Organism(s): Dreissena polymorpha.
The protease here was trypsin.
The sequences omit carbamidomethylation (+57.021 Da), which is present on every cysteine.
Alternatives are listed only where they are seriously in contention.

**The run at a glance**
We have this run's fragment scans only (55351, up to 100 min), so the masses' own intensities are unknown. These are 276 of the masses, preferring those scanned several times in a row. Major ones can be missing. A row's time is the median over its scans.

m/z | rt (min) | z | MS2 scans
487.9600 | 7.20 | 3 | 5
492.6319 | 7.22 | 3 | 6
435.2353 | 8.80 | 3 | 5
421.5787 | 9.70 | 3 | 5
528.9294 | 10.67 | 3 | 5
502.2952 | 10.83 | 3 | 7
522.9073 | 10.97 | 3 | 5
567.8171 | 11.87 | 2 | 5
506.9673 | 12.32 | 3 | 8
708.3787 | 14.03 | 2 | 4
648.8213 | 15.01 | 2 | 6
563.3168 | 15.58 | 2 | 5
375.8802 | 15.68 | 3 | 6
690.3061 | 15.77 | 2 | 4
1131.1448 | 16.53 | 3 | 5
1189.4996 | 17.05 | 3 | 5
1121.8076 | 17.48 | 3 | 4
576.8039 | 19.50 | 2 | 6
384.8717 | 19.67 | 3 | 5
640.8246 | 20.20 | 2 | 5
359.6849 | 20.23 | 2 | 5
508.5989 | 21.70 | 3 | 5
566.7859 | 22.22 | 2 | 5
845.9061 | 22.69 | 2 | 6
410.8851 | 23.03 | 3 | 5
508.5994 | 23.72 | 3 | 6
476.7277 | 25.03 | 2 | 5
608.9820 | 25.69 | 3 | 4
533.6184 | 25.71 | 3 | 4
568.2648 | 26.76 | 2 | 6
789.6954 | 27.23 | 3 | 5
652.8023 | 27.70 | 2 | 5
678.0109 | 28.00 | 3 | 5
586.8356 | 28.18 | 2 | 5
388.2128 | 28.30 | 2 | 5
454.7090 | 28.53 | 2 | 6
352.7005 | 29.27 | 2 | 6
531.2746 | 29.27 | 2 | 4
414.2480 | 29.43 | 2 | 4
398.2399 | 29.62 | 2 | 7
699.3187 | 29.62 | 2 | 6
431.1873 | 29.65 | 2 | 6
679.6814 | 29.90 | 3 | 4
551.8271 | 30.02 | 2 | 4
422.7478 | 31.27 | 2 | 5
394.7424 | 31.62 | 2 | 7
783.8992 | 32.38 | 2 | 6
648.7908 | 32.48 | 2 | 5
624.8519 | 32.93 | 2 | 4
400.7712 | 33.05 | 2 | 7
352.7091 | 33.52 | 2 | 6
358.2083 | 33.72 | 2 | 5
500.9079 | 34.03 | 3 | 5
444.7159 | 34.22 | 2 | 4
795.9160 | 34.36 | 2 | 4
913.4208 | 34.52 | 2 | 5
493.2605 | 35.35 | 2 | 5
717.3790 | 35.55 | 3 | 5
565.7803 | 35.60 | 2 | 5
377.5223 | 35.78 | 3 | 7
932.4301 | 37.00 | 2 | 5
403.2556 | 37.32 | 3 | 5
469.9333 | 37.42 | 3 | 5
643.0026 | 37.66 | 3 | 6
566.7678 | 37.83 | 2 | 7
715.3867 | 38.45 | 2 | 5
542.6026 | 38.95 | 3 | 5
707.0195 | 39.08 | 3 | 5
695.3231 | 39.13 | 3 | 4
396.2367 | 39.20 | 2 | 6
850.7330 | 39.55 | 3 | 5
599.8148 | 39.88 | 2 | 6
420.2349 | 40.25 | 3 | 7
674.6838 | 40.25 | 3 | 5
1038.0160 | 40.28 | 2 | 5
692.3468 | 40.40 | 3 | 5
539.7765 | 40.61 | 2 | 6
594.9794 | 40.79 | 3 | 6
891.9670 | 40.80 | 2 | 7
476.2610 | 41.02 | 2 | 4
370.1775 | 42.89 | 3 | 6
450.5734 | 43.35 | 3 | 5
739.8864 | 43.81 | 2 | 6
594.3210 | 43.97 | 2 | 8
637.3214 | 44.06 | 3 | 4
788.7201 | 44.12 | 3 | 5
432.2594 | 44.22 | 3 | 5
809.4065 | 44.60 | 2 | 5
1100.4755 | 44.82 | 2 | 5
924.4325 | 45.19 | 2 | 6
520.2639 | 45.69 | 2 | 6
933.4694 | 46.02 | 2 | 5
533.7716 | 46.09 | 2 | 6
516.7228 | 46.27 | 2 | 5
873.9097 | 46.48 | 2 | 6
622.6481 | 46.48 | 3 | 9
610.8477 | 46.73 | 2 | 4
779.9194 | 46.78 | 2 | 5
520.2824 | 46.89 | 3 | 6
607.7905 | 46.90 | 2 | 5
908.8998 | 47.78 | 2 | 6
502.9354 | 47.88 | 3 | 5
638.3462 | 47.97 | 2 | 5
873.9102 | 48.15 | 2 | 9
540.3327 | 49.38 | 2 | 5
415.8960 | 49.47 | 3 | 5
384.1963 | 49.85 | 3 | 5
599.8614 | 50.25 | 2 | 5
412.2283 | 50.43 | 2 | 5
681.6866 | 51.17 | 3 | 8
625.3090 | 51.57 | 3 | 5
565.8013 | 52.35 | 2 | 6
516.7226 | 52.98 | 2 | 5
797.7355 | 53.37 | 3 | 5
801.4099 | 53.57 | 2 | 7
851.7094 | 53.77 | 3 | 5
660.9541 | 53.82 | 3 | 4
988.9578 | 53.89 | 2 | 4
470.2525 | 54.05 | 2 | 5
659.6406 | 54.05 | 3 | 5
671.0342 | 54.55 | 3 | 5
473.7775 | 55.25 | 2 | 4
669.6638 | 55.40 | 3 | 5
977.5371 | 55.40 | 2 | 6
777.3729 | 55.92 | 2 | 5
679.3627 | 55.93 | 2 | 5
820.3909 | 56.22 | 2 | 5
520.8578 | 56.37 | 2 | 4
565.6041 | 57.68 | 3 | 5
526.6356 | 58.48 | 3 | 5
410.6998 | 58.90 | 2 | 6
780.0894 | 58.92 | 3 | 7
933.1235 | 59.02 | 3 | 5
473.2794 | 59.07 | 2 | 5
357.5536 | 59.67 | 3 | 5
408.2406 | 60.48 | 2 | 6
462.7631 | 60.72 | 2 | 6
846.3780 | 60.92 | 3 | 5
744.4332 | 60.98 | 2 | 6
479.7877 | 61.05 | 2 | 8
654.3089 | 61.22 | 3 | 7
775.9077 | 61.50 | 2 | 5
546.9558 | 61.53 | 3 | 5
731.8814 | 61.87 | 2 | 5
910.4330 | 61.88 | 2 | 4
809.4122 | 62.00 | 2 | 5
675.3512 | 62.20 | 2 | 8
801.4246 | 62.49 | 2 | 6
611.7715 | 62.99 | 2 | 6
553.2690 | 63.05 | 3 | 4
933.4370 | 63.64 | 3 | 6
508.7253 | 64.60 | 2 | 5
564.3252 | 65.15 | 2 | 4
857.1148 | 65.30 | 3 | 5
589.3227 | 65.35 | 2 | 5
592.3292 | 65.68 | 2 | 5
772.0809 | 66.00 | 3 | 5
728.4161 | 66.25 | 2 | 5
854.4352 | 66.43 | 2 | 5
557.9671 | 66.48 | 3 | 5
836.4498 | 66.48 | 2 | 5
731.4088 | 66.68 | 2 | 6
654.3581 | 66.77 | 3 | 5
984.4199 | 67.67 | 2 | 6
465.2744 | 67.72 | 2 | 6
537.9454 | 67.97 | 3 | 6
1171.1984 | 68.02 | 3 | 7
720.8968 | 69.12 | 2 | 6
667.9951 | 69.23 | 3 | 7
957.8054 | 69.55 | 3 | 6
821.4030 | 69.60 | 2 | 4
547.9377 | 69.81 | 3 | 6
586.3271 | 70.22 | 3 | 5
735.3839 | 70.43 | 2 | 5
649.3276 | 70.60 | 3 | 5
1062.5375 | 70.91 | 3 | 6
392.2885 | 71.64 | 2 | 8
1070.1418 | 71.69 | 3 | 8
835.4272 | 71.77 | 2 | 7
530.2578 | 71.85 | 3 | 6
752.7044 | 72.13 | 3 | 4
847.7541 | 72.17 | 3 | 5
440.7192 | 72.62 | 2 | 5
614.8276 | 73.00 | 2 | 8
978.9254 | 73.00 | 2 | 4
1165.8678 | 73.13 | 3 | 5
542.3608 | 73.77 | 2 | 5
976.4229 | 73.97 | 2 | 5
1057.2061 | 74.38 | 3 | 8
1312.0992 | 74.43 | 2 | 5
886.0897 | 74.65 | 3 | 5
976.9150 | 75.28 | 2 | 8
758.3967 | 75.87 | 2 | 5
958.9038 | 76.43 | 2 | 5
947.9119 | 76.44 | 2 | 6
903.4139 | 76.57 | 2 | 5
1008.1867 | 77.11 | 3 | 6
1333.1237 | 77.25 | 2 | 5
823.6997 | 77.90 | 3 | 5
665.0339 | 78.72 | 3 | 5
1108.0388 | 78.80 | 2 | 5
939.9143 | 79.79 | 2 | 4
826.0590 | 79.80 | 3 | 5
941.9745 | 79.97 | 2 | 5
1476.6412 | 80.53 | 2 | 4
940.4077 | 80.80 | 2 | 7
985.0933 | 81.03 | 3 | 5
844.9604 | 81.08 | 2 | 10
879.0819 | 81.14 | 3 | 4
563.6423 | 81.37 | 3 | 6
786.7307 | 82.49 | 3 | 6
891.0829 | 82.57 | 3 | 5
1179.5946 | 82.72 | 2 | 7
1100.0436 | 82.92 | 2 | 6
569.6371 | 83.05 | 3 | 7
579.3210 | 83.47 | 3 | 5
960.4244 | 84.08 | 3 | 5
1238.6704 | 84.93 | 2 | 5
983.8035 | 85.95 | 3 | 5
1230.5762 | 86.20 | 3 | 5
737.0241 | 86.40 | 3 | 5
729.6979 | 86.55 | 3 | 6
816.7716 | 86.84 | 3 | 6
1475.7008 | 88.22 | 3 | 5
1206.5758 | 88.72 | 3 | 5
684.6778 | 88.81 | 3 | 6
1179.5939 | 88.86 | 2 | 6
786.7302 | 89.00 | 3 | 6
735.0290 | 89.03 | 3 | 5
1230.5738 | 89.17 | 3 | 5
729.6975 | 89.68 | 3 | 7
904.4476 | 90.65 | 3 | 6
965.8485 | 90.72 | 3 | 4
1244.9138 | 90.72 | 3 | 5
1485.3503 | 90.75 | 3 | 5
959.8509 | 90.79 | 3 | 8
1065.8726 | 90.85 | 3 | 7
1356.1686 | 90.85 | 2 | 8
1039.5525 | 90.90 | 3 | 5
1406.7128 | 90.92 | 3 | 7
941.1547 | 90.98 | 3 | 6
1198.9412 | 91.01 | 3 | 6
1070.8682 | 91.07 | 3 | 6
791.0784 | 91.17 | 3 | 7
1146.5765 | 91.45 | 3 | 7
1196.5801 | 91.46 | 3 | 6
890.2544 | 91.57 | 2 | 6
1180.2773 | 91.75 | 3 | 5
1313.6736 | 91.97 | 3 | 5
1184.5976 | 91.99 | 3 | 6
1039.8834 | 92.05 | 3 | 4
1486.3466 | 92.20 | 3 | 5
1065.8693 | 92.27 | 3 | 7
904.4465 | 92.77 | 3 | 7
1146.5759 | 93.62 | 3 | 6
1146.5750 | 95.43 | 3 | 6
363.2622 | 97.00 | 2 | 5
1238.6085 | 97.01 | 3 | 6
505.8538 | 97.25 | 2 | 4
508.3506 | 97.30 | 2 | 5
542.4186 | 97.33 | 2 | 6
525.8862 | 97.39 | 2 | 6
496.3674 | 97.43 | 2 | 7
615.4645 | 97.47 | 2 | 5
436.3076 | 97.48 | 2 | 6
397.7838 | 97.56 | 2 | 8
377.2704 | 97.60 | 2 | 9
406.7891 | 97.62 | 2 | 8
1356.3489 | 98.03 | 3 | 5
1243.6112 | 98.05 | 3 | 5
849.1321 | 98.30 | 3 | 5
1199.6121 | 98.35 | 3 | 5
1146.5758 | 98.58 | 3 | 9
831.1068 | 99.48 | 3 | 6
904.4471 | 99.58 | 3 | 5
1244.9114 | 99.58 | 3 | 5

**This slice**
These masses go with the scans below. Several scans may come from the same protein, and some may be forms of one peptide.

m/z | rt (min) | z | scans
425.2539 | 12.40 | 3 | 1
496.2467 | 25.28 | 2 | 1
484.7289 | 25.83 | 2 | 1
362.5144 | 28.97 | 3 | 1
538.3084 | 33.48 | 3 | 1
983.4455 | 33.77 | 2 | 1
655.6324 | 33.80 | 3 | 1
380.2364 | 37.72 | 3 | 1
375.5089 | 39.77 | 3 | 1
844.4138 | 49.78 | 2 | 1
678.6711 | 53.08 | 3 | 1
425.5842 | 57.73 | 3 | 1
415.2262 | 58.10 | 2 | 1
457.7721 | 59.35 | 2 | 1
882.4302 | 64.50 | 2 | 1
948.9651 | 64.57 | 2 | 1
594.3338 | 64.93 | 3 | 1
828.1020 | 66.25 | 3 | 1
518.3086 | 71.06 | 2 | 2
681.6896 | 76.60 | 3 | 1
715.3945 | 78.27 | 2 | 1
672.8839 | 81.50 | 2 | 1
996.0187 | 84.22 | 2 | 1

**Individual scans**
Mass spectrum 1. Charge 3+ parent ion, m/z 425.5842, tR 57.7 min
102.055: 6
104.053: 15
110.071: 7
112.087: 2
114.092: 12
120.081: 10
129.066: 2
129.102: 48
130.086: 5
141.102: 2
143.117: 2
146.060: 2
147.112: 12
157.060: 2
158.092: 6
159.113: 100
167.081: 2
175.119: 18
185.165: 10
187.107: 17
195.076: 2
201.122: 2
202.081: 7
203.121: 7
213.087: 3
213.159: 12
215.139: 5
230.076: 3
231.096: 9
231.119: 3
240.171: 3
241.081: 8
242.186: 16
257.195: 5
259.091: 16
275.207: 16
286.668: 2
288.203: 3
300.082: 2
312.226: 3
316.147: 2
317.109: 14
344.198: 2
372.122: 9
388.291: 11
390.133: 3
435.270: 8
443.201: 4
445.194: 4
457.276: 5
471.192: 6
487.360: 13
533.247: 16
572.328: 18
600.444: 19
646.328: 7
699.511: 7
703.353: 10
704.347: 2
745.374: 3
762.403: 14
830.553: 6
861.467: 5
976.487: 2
Hits:
1. SVEEMVLVLKK (99%)
Identified fragments: 102.055 [imm(E)], 104.053 [imm(M)], 129.102 [y1-18], 130.086 [y1-17], 147.112 [y1], 159.113 [a2], 187.107 [b2], 257.195 [y2-18], 275.207 [y2], 312.226 [VLV internal], 316.147 [b3], 344.198 [MVL internal], 372.122 [EEM-18 internal], 388.291 [y3], 390.133 [EEM internal], 445.194 [b4], 487.360 [y4], 600.444 [y5], 699.511 [y6], 830.553 [y7]

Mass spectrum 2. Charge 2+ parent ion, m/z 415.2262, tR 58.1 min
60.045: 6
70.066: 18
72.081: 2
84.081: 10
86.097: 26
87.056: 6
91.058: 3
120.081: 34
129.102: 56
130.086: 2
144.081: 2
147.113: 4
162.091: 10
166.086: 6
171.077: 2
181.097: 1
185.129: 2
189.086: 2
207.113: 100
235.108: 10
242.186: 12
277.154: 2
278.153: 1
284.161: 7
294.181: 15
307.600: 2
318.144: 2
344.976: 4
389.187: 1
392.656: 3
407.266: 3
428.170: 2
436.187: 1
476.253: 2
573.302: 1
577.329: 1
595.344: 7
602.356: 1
Hits:
1. SFLTSFK (60%)
Identified fragments: 60.045 [a1], 84.081 [imm(K-17)], 86.097 [imm(L/I)], 120.081 [imm(F)], 129.102 [y1-18], 130.086 [y1-17], 147.113 [y1], 171.077 [TS-18 internal], 189.086 [TS internal], 207.113 [a2], 235.108 [b2], 277.154 [y2-17], 294.181 [y2], 577.329 [y5-18], 595.344 [y5]

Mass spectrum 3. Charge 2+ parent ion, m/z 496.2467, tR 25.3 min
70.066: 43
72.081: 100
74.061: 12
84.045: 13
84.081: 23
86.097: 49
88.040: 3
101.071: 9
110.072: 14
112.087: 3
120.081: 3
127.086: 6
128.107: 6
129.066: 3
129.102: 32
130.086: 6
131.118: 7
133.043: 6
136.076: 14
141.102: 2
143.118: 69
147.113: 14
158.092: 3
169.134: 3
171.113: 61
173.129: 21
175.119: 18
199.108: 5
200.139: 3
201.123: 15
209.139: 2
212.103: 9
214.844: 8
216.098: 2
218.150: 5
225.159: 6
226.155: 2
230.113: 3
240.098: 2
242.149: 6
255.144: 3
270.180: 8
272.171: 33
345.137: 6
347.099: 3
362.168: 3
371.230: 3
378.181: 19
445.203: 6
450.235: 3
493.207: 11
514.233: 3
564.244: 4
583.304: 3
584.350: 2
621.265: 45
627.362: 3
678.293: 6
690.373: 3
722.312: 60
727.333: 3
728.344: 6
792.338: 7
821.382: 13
Hits:
1. GLVTGADCAK (99%)
Identified fragments: 72.081 [imm(V)], 74.061 [imm(T)], 84.081 [imm(K-17)], 86.097 [imm(L/I)], 88.040 [imm(D)], 101.071 [GA-28 internal], 129.066 [GA internal], 129.102 [y1-18], 130.086 [y1-17], 133.043 [imm(C(cam))], 143.118 [a2], 147.113 [y1], 171.113 [b2], 200.139 [y2-18], 201.123 [y2-17], 212.103 [TGA-18 internal], 218.150 [y2], 230.113 [TGA internal], 270.180 [b3], 345.137 [TGAD internal], 347.099 [ADC internal], 371.230 [b4], 378.181 [y3], 493.207 [y4], 564.244 [y5], 621.265 [y6], 722.312 [y7], 821.382 [y8]

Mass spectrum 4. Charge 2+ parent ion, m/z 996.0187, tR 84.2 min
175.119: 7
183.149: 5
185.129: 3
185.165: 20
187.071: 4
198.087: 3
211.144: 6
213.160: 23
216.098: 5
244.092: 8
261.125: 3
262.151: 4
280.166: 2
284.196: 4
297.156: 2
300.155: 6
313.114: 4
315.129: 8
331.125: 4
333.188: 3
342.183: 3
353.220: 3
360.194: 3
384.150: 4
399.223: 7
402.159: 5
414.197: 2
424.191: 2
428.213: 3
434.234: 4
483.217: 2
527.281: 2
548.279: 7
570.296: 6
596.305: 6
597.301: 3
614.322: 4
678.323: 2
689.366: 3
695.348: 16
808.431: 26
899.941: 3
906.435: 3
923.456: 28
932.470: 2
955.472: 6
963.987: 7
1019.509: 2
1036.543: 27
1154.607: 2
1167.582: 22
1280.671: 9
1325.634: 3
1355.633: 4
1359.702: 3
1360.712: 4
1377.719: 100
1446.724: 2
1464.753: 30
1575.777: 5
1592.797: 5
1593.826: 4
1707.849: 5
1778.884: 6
Hits:
1. VLADQSPLMLDIFNTASR (99%)
Identified fragments: 175.119 [y1], 183.149 [PL-28 internal], 185.129 [LA internal], 185.165 [a2], 187.071 [AD internal], 198.087 [QS-18 internal], 211.144 [PL internal], 213.160 [b2], 216.098 [QS internal], 244.092 [DQ internal], 262.151 [y2], 284.196 [b3], 300.155 [LAD internal], 313.114 [DQS-18 internal], 315.129 [ADQ internal], 331.125 [DQS internal], 333.188 [y3], 342.183 [PLM internal], 399.223 [b4], 402.159 [ADQS internal], 428.213 [LADQ internal], 434.234 [y4], 527.281 [b5], 548.279 [y5], 570.296 [PLMLD internal], 596.305 [b6-18], 614.322 [b6], 678.323 [y6-17], 689.366 [y12^2+], 695.348 [y6], 808.431 [y7], 906.435 [y8-17], 923.456 [y8], 1019.509 [y9-17], 1036.543 [y9], 1167.582 [y10], 1280.671 [y11], 1359.702 [y12-18], 1360.712 [y12-18 isotope], 1377.719 [y12], 1446.724 [y13-18], 1464.753 [y13], 1575.777 [y14-17], 1592.797 [y14], 1707.849 [y15], 1778.884 [y16]

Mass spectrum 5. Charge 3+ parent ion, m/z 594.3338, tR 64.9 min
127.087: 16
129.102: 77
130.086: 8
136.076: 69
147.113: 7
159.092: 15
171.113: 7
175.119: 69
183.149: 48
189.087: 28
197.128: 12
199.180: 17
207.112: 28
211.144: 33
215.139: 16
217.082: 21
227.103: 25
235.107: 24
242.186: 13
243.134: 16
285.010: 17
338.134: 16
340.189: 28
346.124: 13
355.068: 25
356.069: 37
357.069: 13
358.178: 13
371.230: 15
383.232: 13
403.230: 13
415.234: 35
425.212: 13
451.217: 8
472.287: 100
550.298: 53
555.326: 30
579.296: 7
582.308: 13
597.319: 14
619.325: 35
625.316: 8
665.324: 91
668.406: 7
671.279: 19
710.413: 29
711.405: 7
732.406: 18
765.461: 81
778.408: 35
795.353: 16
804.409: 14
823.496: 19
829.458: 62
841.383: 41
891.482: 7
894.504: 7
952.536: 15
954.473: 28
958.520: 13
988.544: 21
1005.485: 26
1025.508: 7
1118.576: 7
Hits:
1. LKEPELLEPLM(ox)PSIR (99%)
Identified fragments: 175.119 [y1], 242.186 [b2], 340.189 [PEL internal], 358.178 [PLM(ox) internal], 371.230 [b3], 383.232 [y7-64^2+], 415.234 [y7^2+], 472.287 [y4], 555.326 [y5-64], 597.319 [b5], 619.325 [y5], 668.406 [y6-64], 710.413 [b6], 732.406 [y6], 765.461 [y7-64], 823.496 [b7], 829.458 [y7], 894.504 [y8-64], 952.536 [b8]
Probably co-isolated: SEEYKSAPLIDFVER (3+, m/z 594.97): 217.082 [b2], 346.124 [b3], 403.230 [y3], 550.298 [y4], 665.324 [y5], 778.408 [y6], 795.353 [b7], 988.544 [y8], 1005.485 [b9], 1118.576 [b10]

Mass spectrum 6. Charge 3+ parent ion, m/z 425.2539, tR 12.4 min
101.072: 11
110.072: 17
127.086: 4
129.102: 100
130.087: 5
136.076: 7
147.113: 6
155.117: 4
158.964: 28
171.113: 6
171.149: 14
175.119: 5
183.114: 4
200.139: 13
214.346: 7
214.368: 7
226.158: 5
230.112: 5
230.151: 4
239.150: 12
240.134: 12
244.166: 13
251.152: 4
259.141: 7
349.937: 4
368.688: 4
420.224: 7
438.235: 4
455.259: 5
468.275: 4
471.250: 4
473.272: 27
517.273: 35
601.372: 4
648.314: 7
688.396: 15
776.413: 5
Hits:
1. KASSVLSTQKPK (99%)
Identified fragments: 101.072 [imm(Q)], 129.102 [y1-18], 130.087 [y1-17], 147.113 [y1], 183.114 [b2-17], 200.139 [b2], 244.166 [y2], 455.259 [b5-18], 473.272 [b5], 601.372 [y5], 688.396 [y6]

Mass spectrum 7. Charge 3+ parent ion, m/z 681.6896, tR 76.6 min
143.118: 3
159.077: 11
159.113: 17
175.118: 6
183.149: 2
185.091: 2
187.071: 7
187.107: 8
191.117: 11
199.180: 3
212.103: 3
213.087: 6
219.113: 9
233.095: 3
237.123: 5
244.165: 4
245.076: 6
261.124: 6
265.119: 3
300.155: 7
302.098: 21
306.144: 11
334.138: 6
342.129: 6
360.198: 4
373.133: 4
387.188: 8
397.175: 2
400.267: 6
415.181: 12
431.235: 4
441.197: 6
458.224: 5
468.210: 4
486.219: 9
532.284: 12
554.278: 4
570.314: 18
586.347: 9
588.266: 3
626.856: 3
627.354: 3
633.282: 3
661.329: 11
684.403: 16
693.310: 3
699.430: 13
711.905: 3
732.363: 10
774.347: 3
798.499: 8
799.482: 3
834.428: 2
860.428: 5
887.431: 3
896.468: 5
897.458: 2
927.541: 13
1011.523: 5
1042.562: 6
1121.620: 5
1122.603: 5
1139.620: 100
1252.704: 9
Hits:
1. DSHIYTGIQTEIPLLEGR with an M+1 precursor (35%)
Identified fragments: 175.118 [y1], 570.314 [y5-17], 684.403 [y6], 774.347 [b7], 887.431 [b8], 897.458 [b16-17^2+]

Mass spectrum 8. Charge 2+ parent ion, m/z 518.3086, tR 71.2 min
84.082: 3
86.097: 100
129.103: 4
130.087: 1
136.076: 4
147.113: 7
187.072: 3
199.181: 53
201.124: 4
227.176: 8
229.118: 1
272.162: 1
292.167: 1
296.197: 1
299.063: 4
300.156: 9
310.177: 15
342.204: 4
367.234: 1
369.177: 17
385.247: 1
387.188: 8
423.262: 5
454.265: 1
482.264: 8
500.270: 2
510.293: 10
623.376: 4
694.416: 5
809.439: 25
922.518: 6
Hits:
1. LLDVFSTIK (98%)
Identified fragments: 84.082 [imm(K-17)], 86.097 [imm(L/I)], 129.103 [y1-18], 130.087 [y1-17], 147.113 [y1], 199.181 [a2], 201.124 [LD-28 internal], 227.176 [b2], 229.118 [LD internal], 342.204 [b3], 423.262 [b4-18], 694.416 [y6], 809.439 [y7], 922.518 [y8]

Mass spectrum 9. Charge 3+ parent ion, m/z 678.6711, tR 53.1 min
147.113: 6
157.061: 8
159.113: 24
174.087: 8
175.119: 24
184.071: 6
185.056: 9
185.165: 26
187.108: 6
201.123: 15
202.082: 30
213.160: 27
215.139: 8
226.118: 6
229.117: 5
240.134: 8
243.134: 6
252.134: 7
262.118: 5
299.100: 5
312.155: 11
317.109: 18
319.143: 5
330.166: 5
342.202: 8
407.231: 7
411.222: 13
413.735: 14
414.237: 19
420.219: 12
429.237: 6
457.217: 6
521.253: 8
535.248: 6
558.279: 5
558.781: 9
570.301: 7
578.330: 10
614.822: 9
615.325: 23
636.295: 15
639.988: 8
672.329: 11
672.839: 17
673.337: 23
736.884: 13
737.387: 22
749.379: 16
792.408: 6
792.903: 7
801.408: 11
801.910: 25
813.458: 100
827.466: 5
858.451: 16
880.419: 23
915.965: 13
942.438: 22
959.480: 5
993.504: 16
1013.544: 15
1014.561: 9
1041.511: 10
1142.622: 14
Hits:
1. NRADISNGNVLMLTDSSAR (99%)
Identified fragments: 175.119 [y1], 420.219 [y4], 457.217 [b4], 521.253 [b10^2+], 535.248 [y5], 570.301 [b5], 636.295 [y6], 749.379 [y7], 880.419 [y8], 942.438 [b9], 993.504 [y9], 1041.511 [b10]
Probably co-isolated: VLESIPQQALTR (2+, m/z 677.89): 213.160 [b2], 342.202 [b3], 429.237 [b4], 813.458 [y7], 1142.622 [y10]

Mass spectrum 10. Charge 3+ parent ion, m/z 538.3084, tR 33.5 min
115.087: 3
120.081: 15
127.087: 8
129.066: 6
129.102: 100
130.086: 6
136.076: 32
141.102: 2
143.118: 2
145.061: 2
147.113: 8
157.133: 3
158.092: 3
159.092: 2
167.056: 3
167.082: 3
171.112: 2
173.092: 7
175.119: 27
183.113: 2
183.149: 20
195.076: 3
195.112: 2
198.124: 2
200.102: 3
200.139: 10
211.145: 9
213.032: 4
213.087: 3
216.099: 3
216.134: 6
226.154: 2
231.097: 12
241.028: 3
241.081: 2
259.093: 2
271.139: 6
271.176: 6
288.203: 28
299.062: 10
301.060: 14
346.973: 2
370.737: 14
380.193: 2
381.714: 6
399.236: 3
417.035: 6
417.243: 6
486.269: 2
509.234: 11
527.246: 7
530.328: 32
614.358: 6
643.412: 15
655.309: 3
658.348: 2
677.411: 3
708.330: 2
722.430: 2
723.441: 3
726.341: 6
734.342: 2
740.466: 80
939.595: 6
Hits:
1. EESKAQAKPILELR with an M+1 precursor (99%)
Identified fragments: 158.092 [y1-17], 175.119 [y1], 183.149 [PI-28 internal], 198.124 [SK-18 internal], 200.102 [AQ internal], 200.139 [KA internal], 211.145 [PI internal], 216.134 [SK internal], 226.154 [KP internal], 231.097 [a2], 241.081 [b2-18], 259.093 [b2], 271.139 [AQA internal], 271.176 [y2-17], 288.203 [y2], 370.737 [y6^2+], 399.236 [y3-18], 417.243 [y3], 527.246 [b5-18], 530.328 [y4], 643.412 [y5], 655.309 [b6-18], 677.411 [y12^2+], 723.441 [y6-17], 726.341 [b7-18], 740.466 [y6], 939.595 [y8]

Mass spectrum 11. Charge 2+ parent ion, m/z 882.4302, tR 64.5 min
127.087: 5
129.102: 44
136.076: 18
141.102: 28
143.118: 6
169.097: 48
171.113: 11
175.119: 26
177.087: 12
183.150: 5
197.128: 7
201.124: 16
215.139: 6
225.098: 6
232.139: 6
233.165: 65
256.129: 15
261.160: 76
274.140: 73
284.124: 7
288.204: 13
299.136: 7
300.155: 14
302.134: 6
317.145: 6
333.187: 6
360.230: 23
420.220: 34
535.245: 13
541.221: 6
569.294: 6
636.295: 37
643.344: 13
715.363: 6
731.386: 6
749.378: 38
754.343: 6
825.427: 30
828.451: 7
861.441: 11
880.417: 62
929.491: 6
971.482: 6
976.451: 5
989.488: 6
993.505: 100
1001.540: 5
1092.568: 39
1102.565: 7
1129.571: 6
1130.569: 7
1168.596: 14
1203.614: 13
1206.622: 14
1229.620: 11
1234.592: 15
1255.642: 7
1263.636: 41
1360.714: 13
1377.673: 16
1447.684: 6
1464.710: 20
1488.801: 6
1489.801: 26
Compared with scan 9, the neutral mass is about 270.15 Da lighter. Shared peaks include that scan's y1, y4, y5, y6, y7, y8 and y9. Shifted by that mass: that scan's b5 to 300.155 (b3 here).
Hits:
1. ADISNGNVLMLTDSSAR (99%)
Identified fragments: 175.119 [y1], 197.128 [LT-18 internal], 201.124 [IS internal], 215.139 [LT internal], 300.155 [b3], 333.187 [y3], 420.220 [y4], 535.245 [y5], 541.221 [b6-17], 636.295 [y6], 749.378 [y7], 754.343 [b8-17], 880.417 [y8], 993.505 [y9], 1092.568 [y10], 1206.622 [y11], 1229.620 [b12], 1263.636 [y12], 1377.673 [y13], 1447.684 [y14-17], 1464.710 [y14]

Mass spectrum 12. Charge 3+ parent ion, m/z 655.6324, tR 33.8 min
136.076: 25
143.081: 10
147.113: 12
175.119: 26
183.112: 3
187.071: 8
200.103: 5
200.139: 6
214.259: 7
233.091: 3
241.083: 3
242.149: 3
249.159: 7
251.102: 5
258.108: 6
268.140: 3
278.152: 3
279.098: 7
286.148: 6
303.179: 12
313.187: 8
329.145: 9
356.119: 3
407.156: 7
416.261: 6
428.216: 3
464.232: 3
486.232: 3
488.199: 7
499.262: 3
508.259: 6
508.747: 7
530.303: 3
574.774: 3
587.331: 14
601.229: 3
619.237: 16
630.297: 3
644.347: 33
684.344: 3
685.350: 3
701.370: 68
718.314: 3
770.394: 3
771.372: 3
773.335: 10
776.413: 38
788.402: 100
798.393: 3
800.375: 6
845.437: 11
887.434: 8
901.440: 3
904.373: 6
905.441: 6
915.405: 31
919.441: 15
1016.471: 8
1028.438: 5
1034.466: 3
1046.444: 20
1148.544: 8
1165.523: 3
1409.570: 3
Hits:
1. AAGEVKEDDMMSGGGNIQR (99%)
Identified fragments: 143.081 [b2], 175.119 [y1], 187.071 [GE internal], 200.103 [b3], 242.149 [IQ internal], 258.108 [AGE internal], 286.148 [y2-17], 303.179 [y2], 329.145 [b4], 416.261 [y3], 428.216 [b5], 488.199 [KEDD internal], 530.303 [y4], 587.331 [y5], 644.347 [y6], 684.344 [y7-17], 685.350 [b7], 701.370 [y7], 770.394 [y8-18], 771.372 [y8-17], 788.402 [y8], 800.375 [b8], 901.440 [y9-18], 915.405 [b9], 919.441 [y9], 1028.438 [b10-18], 1046.444 [b10], 1409.570 [y13]
Probably co-isolated: YDQEPSKWMK (2+, m/z 656.30): 147.113 [y1], 278.152 [y2], 279.098 [b2], 407.156 [b3], 464.232 [y3], 776.413 [y6], 1148.544 [y9]

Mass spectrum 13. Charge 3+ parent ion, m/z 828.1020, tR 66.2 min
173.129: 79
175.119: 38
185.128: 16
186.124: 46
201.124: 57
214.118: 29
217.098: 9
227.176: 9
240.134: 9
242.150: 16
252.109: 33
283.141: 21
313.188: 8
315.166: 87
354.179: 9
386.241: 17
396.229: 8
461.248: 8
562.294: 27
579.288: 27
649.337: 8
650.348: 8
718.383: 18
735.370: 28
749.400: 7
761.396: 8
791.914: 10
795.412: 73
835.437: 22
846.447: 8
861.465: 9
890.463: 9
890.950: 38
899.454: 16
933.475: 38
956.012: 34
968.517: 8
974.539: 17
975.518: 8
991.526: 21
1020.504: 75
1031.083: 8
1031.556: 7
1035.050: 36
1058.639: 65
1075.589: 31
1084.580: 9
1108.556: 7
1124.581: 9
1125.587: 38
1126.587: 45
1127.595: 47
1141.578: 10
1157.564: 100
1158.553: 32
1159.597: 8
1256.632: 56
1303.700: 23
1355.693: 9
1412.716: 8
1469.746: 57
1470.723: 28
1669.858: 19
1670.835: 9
Hits:
1. SINVSALQSLGGVVHSSQGVTGTQR (99%)
Identified fragments: 173.129 [a2], 175.119 [y1], 185.128 [AL internal], 186.124 [NV-28 internal], 201.124 [b2], 214.118 [NV internal], 242.150 [LQ internal], 313.188 [ALQ internal], 315.166 [b3], 396.229 [b4-18], 461.248 [y4], 562.294 [y5], 579.288 [y11^2+], 718.383 [y7], 735.370 [y15^2+], 761.396 [y23^3+], 791.914 [y16^2+], 835.437 [y17^2+], 846.447 [y8], 890.463 [y18-18^2+], 890.950 [y18-17^2+], 899.454 [y18^2+], 933.475 [y9], 956.012 [y19^2+], 991.526 [y20^2+], 1020.504 [y10], 1035.050 [y21^2+], 1084.580 [y22^2+], 1127.595 [b12], 1141.578 [y23^2+], 1157.564 [y11], 1256.632 [y12], 1355.693 [y13], 1412.716 [y14], 1469.746 [y15], 1669.858 [y17]

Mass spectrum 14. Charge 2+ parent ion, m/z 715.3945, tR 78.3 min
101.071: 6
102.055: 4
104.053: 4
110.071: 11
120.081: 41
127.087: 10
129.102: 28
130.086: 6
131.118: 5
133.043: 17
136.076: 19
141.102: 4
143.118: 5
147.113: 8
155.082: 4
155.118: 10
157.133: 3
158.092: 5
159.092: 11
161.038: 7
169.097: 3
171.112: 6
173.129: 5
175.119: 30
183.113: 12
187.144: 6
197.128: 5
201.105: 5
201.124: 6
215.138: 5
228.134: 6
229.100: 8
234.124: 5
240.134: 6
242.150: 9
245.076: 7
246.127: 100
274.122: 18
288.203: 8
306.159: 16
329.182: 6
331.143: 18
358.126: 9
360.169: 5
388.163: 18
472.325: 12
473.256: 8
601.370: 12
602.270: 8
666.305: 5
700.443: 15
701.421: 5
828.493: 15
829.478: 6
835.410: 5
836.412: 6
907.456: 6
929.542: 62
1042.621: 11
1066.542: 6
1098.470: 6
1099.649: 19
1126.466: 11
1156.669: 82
Hits:
1. CLGGITQVEALLR (99%)
Identified fragments: 101.071 [imm(Q)], 102.055 [imm(E)], 133.043 [a1], 143.118 [LG-28 internal], 158.092 [y1-17], 171.112 [LG internal], 175.119 [y1], 187.144 [IT-28 internal], 197.128 [IT-18 internal], 215.138 [IT internal], 228.134 [QV internal], 246.127 [a2], 274.122 [b2], 288.203 [y2], 329.182 [TQV internal], 331.143 [b3], 360.169 [a4], 388.163 [b4], 472.325 [y4], 601.370 [y5], 700.443 [y6], 828.493 [y7], 929.542 [y8], 1042.621 [y9], 1099.649 [y10], 1156.669 [y11]

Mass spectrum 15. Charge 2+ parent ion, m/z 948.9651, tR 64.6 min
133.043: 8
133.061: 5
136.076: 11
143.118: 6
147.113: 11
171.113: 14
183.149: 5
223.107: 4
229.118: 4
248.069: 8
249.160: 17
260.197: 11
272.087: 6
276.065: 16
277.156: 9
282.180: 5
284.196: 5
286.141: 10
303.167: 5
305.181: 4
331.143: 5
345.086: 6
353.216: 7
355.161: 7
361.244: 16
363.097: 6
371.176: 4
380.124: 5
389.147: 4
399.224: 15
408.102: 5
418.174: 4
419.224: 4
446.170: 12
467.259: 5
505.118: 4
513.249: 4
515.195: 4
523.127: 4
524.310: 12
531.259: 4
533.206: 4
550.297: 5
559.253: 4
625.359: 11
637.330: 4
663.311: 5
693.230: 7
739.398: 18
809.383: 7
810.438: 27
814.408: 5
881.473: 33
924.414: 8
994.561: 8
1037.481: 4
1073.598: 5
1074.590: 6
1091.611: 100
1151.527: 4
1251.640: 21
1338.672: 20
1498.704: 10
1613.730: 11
Hits:
1. IGIDCSCPIAANTYTLK (75%)
Identified fragments: 133.043 [imm(C(cam))], 136.076 [imm(Y)], 143.118 [a2], 147.113 [y1], 171.113 [b2], 229.118 [ID internal], 248.069 [CS internal], 260.197 [y2], 276.065 [DC internal], 282.180 [PIA internal], 284.196 [b3], 286.141 [GID internal], 345.086 [DCS-18 internal], 353.216 [PIAA internal], 361.244 [y3], 363.097 [DCS internal], 371.176 [CPI internal], 389.147 [IDC internal], 399.224 [b4], 408.102 [CSC internal], 446.170 [GIDC internal], 467.259 [PIAAN internal], 523.127 [DCSC internal], 524.310 [y4], 531.259 [a5], 559.253 [b5], 625.359 [y5], 739.398 [y6], 810.438 [y7], 881.473 [y8], 994.561 [y9], 1073.598 [y10-18], 1074.590 [y10-17], 1091.611 [y10], 1251.640 [y11], 1338.672 [y12], 1498.704 [y13], 1613.730 [y14]

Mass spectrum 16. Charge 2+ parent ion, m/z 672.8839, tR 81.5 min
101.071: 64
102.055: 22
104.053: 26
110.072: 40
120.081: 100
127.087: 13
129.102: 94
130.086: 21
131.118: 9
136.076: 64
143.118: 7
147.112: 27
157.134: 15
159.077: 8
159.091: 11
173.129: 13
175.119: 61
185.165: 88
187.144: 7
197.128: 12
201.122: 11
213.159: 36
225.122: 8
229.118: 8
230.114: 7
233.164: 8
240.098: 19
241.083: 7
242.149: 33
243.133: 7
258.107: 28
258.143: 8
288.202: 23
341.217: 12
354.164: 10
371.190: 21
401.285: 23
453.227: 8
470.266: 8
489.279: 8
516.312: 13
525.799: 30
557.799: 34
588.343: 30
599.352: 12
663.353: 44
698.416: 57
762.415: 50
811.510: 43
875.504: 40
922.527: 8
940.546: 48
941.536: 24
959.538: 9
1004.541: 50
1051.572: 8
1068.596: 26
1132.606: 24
Hits:
1. VLQELVM(ox)DILR (99%)
Identified fragments: 101.071 [imm(Q)], 102.055 [imm(E)], 104.053 [imm(M)], 175.119 [y1], 185.165 [a2], 213.159 [b2], 288.202 [y2], 341.217 [b3], 371.190 [LQE internal], 401.285 [y3], 516.312 [y4], 557.799 [y9-18^2+], 599.352 [y5-64], 663.353 [y5], 698.416 [y6-64], 762.415 [y6], 875.504 [y7], 940.546 [y8-64], 1004.541 [y8], 1068.596 [y9-64], 1132.606 [y9]

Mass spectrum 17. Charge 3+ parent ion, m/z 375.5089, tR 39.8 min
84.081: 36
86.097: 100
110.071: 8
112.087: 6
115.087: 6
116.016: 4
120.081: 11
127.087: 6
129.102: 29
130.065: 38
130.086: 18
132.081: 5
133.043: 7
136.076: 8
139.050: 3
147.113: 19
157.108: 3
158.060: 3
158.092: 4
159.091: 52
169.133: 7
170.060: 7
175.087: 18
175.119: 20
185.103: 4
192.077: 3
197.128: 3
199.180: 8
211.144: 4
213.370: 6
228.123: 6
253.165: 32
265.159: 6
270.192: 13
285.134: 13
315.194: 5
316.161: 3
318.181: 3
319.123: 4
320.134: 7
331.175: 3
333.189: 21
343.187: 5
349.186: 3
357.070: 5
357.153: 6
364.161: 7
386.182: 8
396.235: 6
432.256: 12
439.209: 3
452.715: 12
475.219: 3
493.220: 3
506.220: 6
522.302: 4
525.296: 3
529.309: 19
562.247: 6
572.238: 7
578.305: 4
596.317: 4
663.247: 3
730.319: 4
Hits: unidentified
A peptide near this m/z would explain some peaks: FHTPLPVSAR (3+, m/z 375.54): 175.119 [y1], 285.134 [b2], 333.189 [y3], 386.182 [b3], 432.256 [y4], 529.309 [y5], 596.317 [b5]

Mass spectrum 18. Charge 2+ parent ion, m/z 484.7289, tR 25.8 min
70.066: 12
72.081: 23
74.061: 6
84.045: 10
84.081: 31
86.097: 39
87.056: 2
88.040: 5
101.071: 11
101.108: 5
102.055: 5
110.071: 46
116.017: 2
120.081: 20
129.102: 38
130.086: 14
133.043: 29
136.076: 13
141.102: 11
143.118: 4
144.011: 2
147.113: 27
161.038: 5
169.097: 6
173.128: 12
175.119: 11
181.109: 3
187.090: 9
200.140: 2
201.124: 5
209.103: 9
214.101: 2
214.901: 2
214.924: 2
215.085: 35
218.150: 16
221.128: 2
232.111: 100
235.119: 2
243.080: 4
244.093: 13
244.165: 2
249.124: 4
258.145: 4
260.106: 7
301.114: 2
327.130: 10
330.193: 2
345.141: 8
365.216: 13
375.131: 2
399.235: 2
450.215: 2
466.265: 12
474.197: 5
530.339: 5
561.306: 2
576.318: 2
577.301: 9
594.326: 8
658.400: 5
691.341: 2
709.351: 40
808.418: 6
Hits:
1. CVDQTFAK (99%)
Identified fragments: 72.081 [imm(V)], 74.061 [imm(T)], 84.045 [imm(Q-17)], 84.081 [imm(K-17)], 88.040 [imm(D)], 101.071 [imm(Q)], 101.108 [imm(K)], 120.081 [imm(F)], 129.102 [y1-18], 130.086 [y1-17], 133.043 [a1], 147.113 [y1], 200.140 [y2-18], 201.124 [y2-17], 218.150 [y2], 221.128 [TF-28 internal], 232.111 [a2], 244.093 [DQ internal], 249.124 [TF internal], 260.106 [b2], 327.130 [DQT-18 internal], 345.141 [DQT internal], 365.216 [y3], 375.131 [b3], 466.265 [y4], 576.318 [y5-18], 577.301 [y5-17], 594.326 [y5], 691.341 [y6-18], 709.351 [y6], 808.418 [y7]

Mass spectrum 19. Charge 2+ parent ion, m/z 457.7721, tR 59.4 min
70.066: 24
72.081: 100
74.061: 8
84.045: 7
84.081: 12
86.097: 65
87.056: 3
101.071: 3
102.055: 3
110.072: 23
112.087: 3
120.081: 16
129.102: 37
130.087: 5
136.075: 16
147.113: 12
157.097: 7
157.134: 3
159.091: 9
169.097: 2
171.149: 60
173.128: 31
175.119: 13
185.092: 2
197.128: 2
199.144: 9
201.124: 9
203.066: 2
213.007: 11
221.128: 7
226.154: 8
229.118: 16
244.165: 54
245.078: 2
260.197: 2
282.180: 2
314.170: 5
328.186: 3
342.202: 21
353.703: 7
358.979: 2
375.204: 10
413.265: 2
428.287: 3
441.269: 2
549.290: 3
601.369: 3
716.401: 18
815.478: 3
Hits:
1. VVDLLMPK (99%)
Identified fragments: 70.066 [imm(P)], 72.081 [imm(V)], 84.081 [imm(K-17)], 86.097 [imm(L/I)], 129.102 [y1-18], 130.087 [y1-17], 147.113 [y1], 171.149 [a2], 199.144 [b2], 201.124 [DL-28 internal], 226.154 [y2-18], 229.118 [DL internal], 244.165 [y2], 314.170 [b3], 328.186 [VDL internal], 342.202 [DLL internal], 375.204 [y3], 441.269 [VDLL internal], 601.369 [y5], 716.401 [y6], 815.478 [y7]

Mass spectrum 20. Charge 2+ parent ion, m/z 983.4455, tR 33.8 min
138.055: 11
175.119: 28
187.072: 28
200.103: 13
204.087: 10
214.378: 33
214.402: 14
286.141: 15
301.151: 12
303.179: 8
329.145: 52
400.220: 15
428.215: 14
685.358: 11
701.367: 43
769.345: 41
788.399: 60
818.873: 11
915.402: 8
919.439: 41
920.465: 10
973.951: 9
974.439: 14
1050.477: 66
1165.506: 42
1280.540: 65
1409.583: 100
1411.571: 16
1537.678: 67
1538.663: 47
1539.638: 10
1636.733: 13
Hits:
1. AAGEVKEDDMMSGGGNIQR with an M+1 precursor (99%)
Identified fragments: 175.119 [y1], 187.072 [GE internal], 200.103 [b3], 286.141 [GEV internal], 301.151 [a4], 303.179 [y2], 329.145 [b4], 400.220 [a5], 428.215 [b5], 685.358 [b7], 701.367 [y7], 769.345 [y14^2+], 788.399 [y8], 818.873 [y15^2+], 915.402 [b9], 919.439 [y9], 973.951 [p-18^2+], 974.439 [p-17^2+], 1050.477 [y10], 1165.506 [y11], 1280.540 [y12], 1409.583 [y13], 1537.678 [y14], 1636.733 [y15]

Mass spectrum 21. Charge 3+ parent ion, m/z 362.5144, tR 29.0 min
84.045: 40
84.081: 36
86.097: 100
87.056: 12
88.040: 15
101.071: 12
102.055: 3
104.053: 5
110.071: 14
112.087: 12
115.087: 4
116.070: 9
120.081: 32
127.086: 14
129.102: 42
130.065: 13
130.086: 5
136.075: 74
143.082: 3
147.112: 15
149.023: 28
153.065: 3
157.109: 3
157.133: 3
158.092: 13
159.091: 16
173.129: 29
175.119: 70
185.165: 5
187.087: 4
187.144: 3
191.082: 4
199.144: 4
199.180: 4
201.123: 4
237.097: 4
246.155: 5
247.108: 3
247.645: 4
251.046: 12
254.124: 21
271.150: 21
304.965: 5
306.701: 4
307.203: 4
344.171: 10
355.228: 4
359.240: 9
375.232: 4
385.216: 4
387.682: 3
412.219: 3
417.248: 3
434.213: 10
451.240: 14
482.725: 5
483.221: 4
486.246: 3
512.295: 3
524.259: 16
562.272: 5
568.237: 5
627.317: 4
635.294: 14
Hits:
1. NRYQYWR (75%)
Identified fragments: 84.045 [imm(Q-17)], 87.056 [a1], 101.071 [imm(Q)], 112.087 [imm(R-17)], 136.075 [imm(Y)], 157.109 [y1-18], 158.092 [y1-17], 159.091 [imm(W)], 175.119 [y1], 254.124 [b2-17], 271.150 [b2], 344.171 [y2-17], 434.213 [b3], 486.246 [y6^2+], 524.259 [y3], 562.272 [b4], 635.294 [y4-17]

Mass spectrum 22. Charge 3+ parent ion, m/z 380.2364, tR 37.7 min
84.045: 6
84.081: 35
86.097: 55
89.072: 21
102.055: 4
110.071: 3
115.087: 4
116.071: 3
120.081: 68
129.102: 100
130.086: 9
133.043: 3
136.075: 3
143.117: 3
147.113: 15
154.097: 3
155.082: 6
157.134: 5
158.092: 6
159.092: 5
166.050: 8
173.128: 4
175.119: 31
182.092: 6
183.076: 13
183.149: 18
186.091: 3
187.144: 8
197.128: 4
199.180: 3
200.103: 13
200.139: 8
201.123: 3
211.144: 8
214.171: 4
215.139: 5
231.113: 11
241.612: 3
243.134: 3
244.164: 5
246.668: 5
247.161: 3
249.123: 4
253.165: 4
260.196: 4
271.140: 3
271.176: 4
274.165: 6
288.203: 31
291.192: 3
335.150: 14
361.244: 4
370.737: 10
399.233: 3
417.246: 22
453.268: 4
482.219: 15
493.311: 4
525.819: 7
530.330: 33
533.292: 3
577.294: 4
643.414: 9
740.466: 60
Hits:
1. AQAKPILELR (99%)
Identified fragments: 84.045 [imm(E-18)], 84.081 [imm(K-17)], 86.097 [imm(L/I)], 102.055 [imm(E)], 158.092 [y1-17], 175.119 [y1], 182.092 [b2-18], 183.076 [b2-17], 200.103 [b2], 271.140 [b3], 271.176 [y2-17], 288.203 [y2], 370.737 [y6^2+], 399.233 [b4], 417.246 [y3], 453.268 [PILE internal], 525.819 [y9-17^2+], 530.330 [y4], 643.414 [y5], 740.466 [y6]

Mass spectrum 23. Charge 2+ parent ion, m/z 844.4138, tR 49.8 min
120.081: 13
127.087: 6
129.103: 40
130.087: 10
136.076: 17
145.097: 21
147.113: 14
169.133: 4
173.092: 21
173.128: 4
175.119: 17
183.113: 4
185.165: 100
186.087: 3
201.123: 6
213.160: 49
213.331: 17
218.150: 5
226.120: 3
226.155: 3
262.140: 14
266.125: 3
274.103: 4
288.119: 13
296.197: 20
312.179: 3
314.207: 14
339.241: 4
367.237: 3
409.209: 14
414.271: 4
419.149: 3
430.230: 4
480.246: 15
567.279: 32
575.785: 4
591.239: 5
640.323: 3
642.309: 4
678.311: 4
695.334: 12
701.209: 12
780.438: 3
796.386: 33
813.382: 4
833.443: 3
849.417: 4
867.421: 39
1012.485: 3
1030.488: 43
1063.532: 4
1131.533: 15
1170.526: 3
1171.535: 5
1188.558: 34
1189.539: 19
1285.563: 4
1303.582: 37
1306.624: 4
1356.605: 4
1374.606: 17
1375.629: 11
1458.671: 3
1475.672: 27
Hits:
1. LVTADGTYATQSAFDK (99%)
Identified fragments: 120.081 [imm(F)], 129.103 [y1-18], 130.087 [y1-17], 136.076 [imm(Y)], 145.097 [TA-28 internal], 147.113 [y1], 173.092 [TA internal], 173.128 [VT-28 internal], 183.113 [VT-18 internal], 185.165 [a2], 201.123 [VT internal], 213.160 [b2], 262.140 [y2], 274.103 [DGT internal], 288.119 [TAD internal], 296.197 [b3-18], 314.207 [b3], 367.237 [b4-18], 409.209 [y3], 480.246 [y4], 567.279 [y5], 678.311 [y6-17], 695.334 [y6], 796.386 [y7], 849.417 [y8-18], 867.421 [y8], 1012.485 [y9-18], 1030.488 [y9], 1131.533 [y10], 1171.535 [y11-17], 1188.558 [y11], 1285.563 [y12-18], 1303.582 [y12], 1356.605 [y13-18], 1374.606 [y13], 1475.672 [y14]

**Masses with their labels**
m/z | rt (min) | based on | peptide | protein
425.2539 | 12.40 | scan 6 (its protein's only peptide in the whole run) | KASSVLSTQKPK | Uncharacterized protein (A0A9D4GG25) (rests on one peptide)
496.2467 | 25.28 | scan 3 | GLVTGADCAK | ELMO domain-containing protein (A0A9D4E635)
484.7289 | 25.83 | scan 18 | CVDQTFAK | ELMO domain-containing protein (A0A9D4E635)
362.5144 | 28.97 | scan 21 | NRYQYWR (uncertain) | ELMO domain-containing protein (A0A9D4E635), if the peptide is right
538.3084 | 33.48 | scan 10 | EESKAQAKPILELR with an M+1 precursor | ELMO domain-containing protein (A0A9D4E635)
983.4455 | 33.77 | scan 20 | AAGEVKEDDMMSGGGNIQR with an M+1 precursor | Coatomer subunit beta (A0A9D4HM55)
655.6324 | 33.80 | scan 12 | AAGEVKEDDMMSGGGNIQR | Coatomer subunit beta (A0A9D4HM55)
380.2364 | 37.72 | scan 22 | AQAKPILELR | ELMO domain-containing protein (A0A9D4E635)
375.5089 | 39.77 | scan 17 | unlabelled | -
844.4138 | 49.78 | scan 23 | LVTADGTYATQSAFDK | Coatomer subunit beta (A0A9D4HM55)
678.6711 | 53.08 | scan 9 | NRADISNGNVLMLTDSSAR | ELMO domain-containing protein (A0A9D4E635)
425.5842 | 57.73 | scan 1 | SVEEMVLVLKK | Coatomer subunit beta (A0A9D4HM55)
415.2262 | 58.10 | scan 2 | SFLTSFK (uncertain) | -
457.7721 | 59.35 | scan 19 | VVDLLMPK | Fibronectin type-III domain-containing protein (A0A9D4MSK6)
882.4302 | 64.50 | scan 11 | ADISNGNVLMLTDSSAR | ELMO domain-containing protein (A0A9D4E635)
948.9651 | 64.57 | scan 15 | IGIDCSCPIAANTYTLK (uncertain) | -
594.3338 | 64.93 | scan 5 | LKEPELLEPLM(ox)PSIR | Coatomer subunit beta (A0A9D4HM55)
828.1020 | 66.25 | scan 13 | SINVSALQSLGGVVHSSQGVTGTQR | Fibronectin type-III domain-containing protein (A0A9D4MSK6)
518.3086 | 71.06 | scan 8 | LLDVFSTIK | Coatomer subunit beta (A0A9D4HM55)
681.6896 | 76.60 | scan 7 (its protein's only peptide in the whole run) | DSHIYTGIQTEIPLLEGR with an M+1 precursor (only a guess) | Uncharacterized protein (A0A9D4GG25), if the peptide is right (rests on one peptide)
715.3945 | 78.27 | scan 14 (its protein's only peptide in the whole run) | CLGGITQVEALLR | Uncharacterized protein (A0A9D4FAF9) (rests on one peptide)
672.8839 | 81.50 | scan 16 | VLQELVM(ox)DILR | Coatomer subunit beta (A0A9D4HM55)
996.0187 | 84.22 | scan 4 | VLADQSPLMLDIFNTASR | Coatomer subunit beta (A0A9D4HM55)

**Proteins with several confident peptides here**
- Scans 1, 4, 5, 8, 12, 16, 20 and 23: 7 peptides of Coatomer subunit beta (DPMN_050297, A0A9D4HM55). These scans cover residues 170-184, 360-370, 395-405, 484-492, 538-572 and 661-678 of its 999 residues.
- Scans 3, 9, 10, 11, 18 and 22: 6 peptides of ELMO domain-containing protein (DPMN_175949, A0A9D4E635). These scans cover residues 58-76, 104-111, 513-526 and 604-613 of its 667 residues. Scan 21 may belong here too.
- Scans 13 and 19: 2 peptides of Fibronectin type-III domain-containing protein (DPMN_005633, A0A9D4MSK6). These scans cover residues 74-98 and 530-537 of its 841 residues.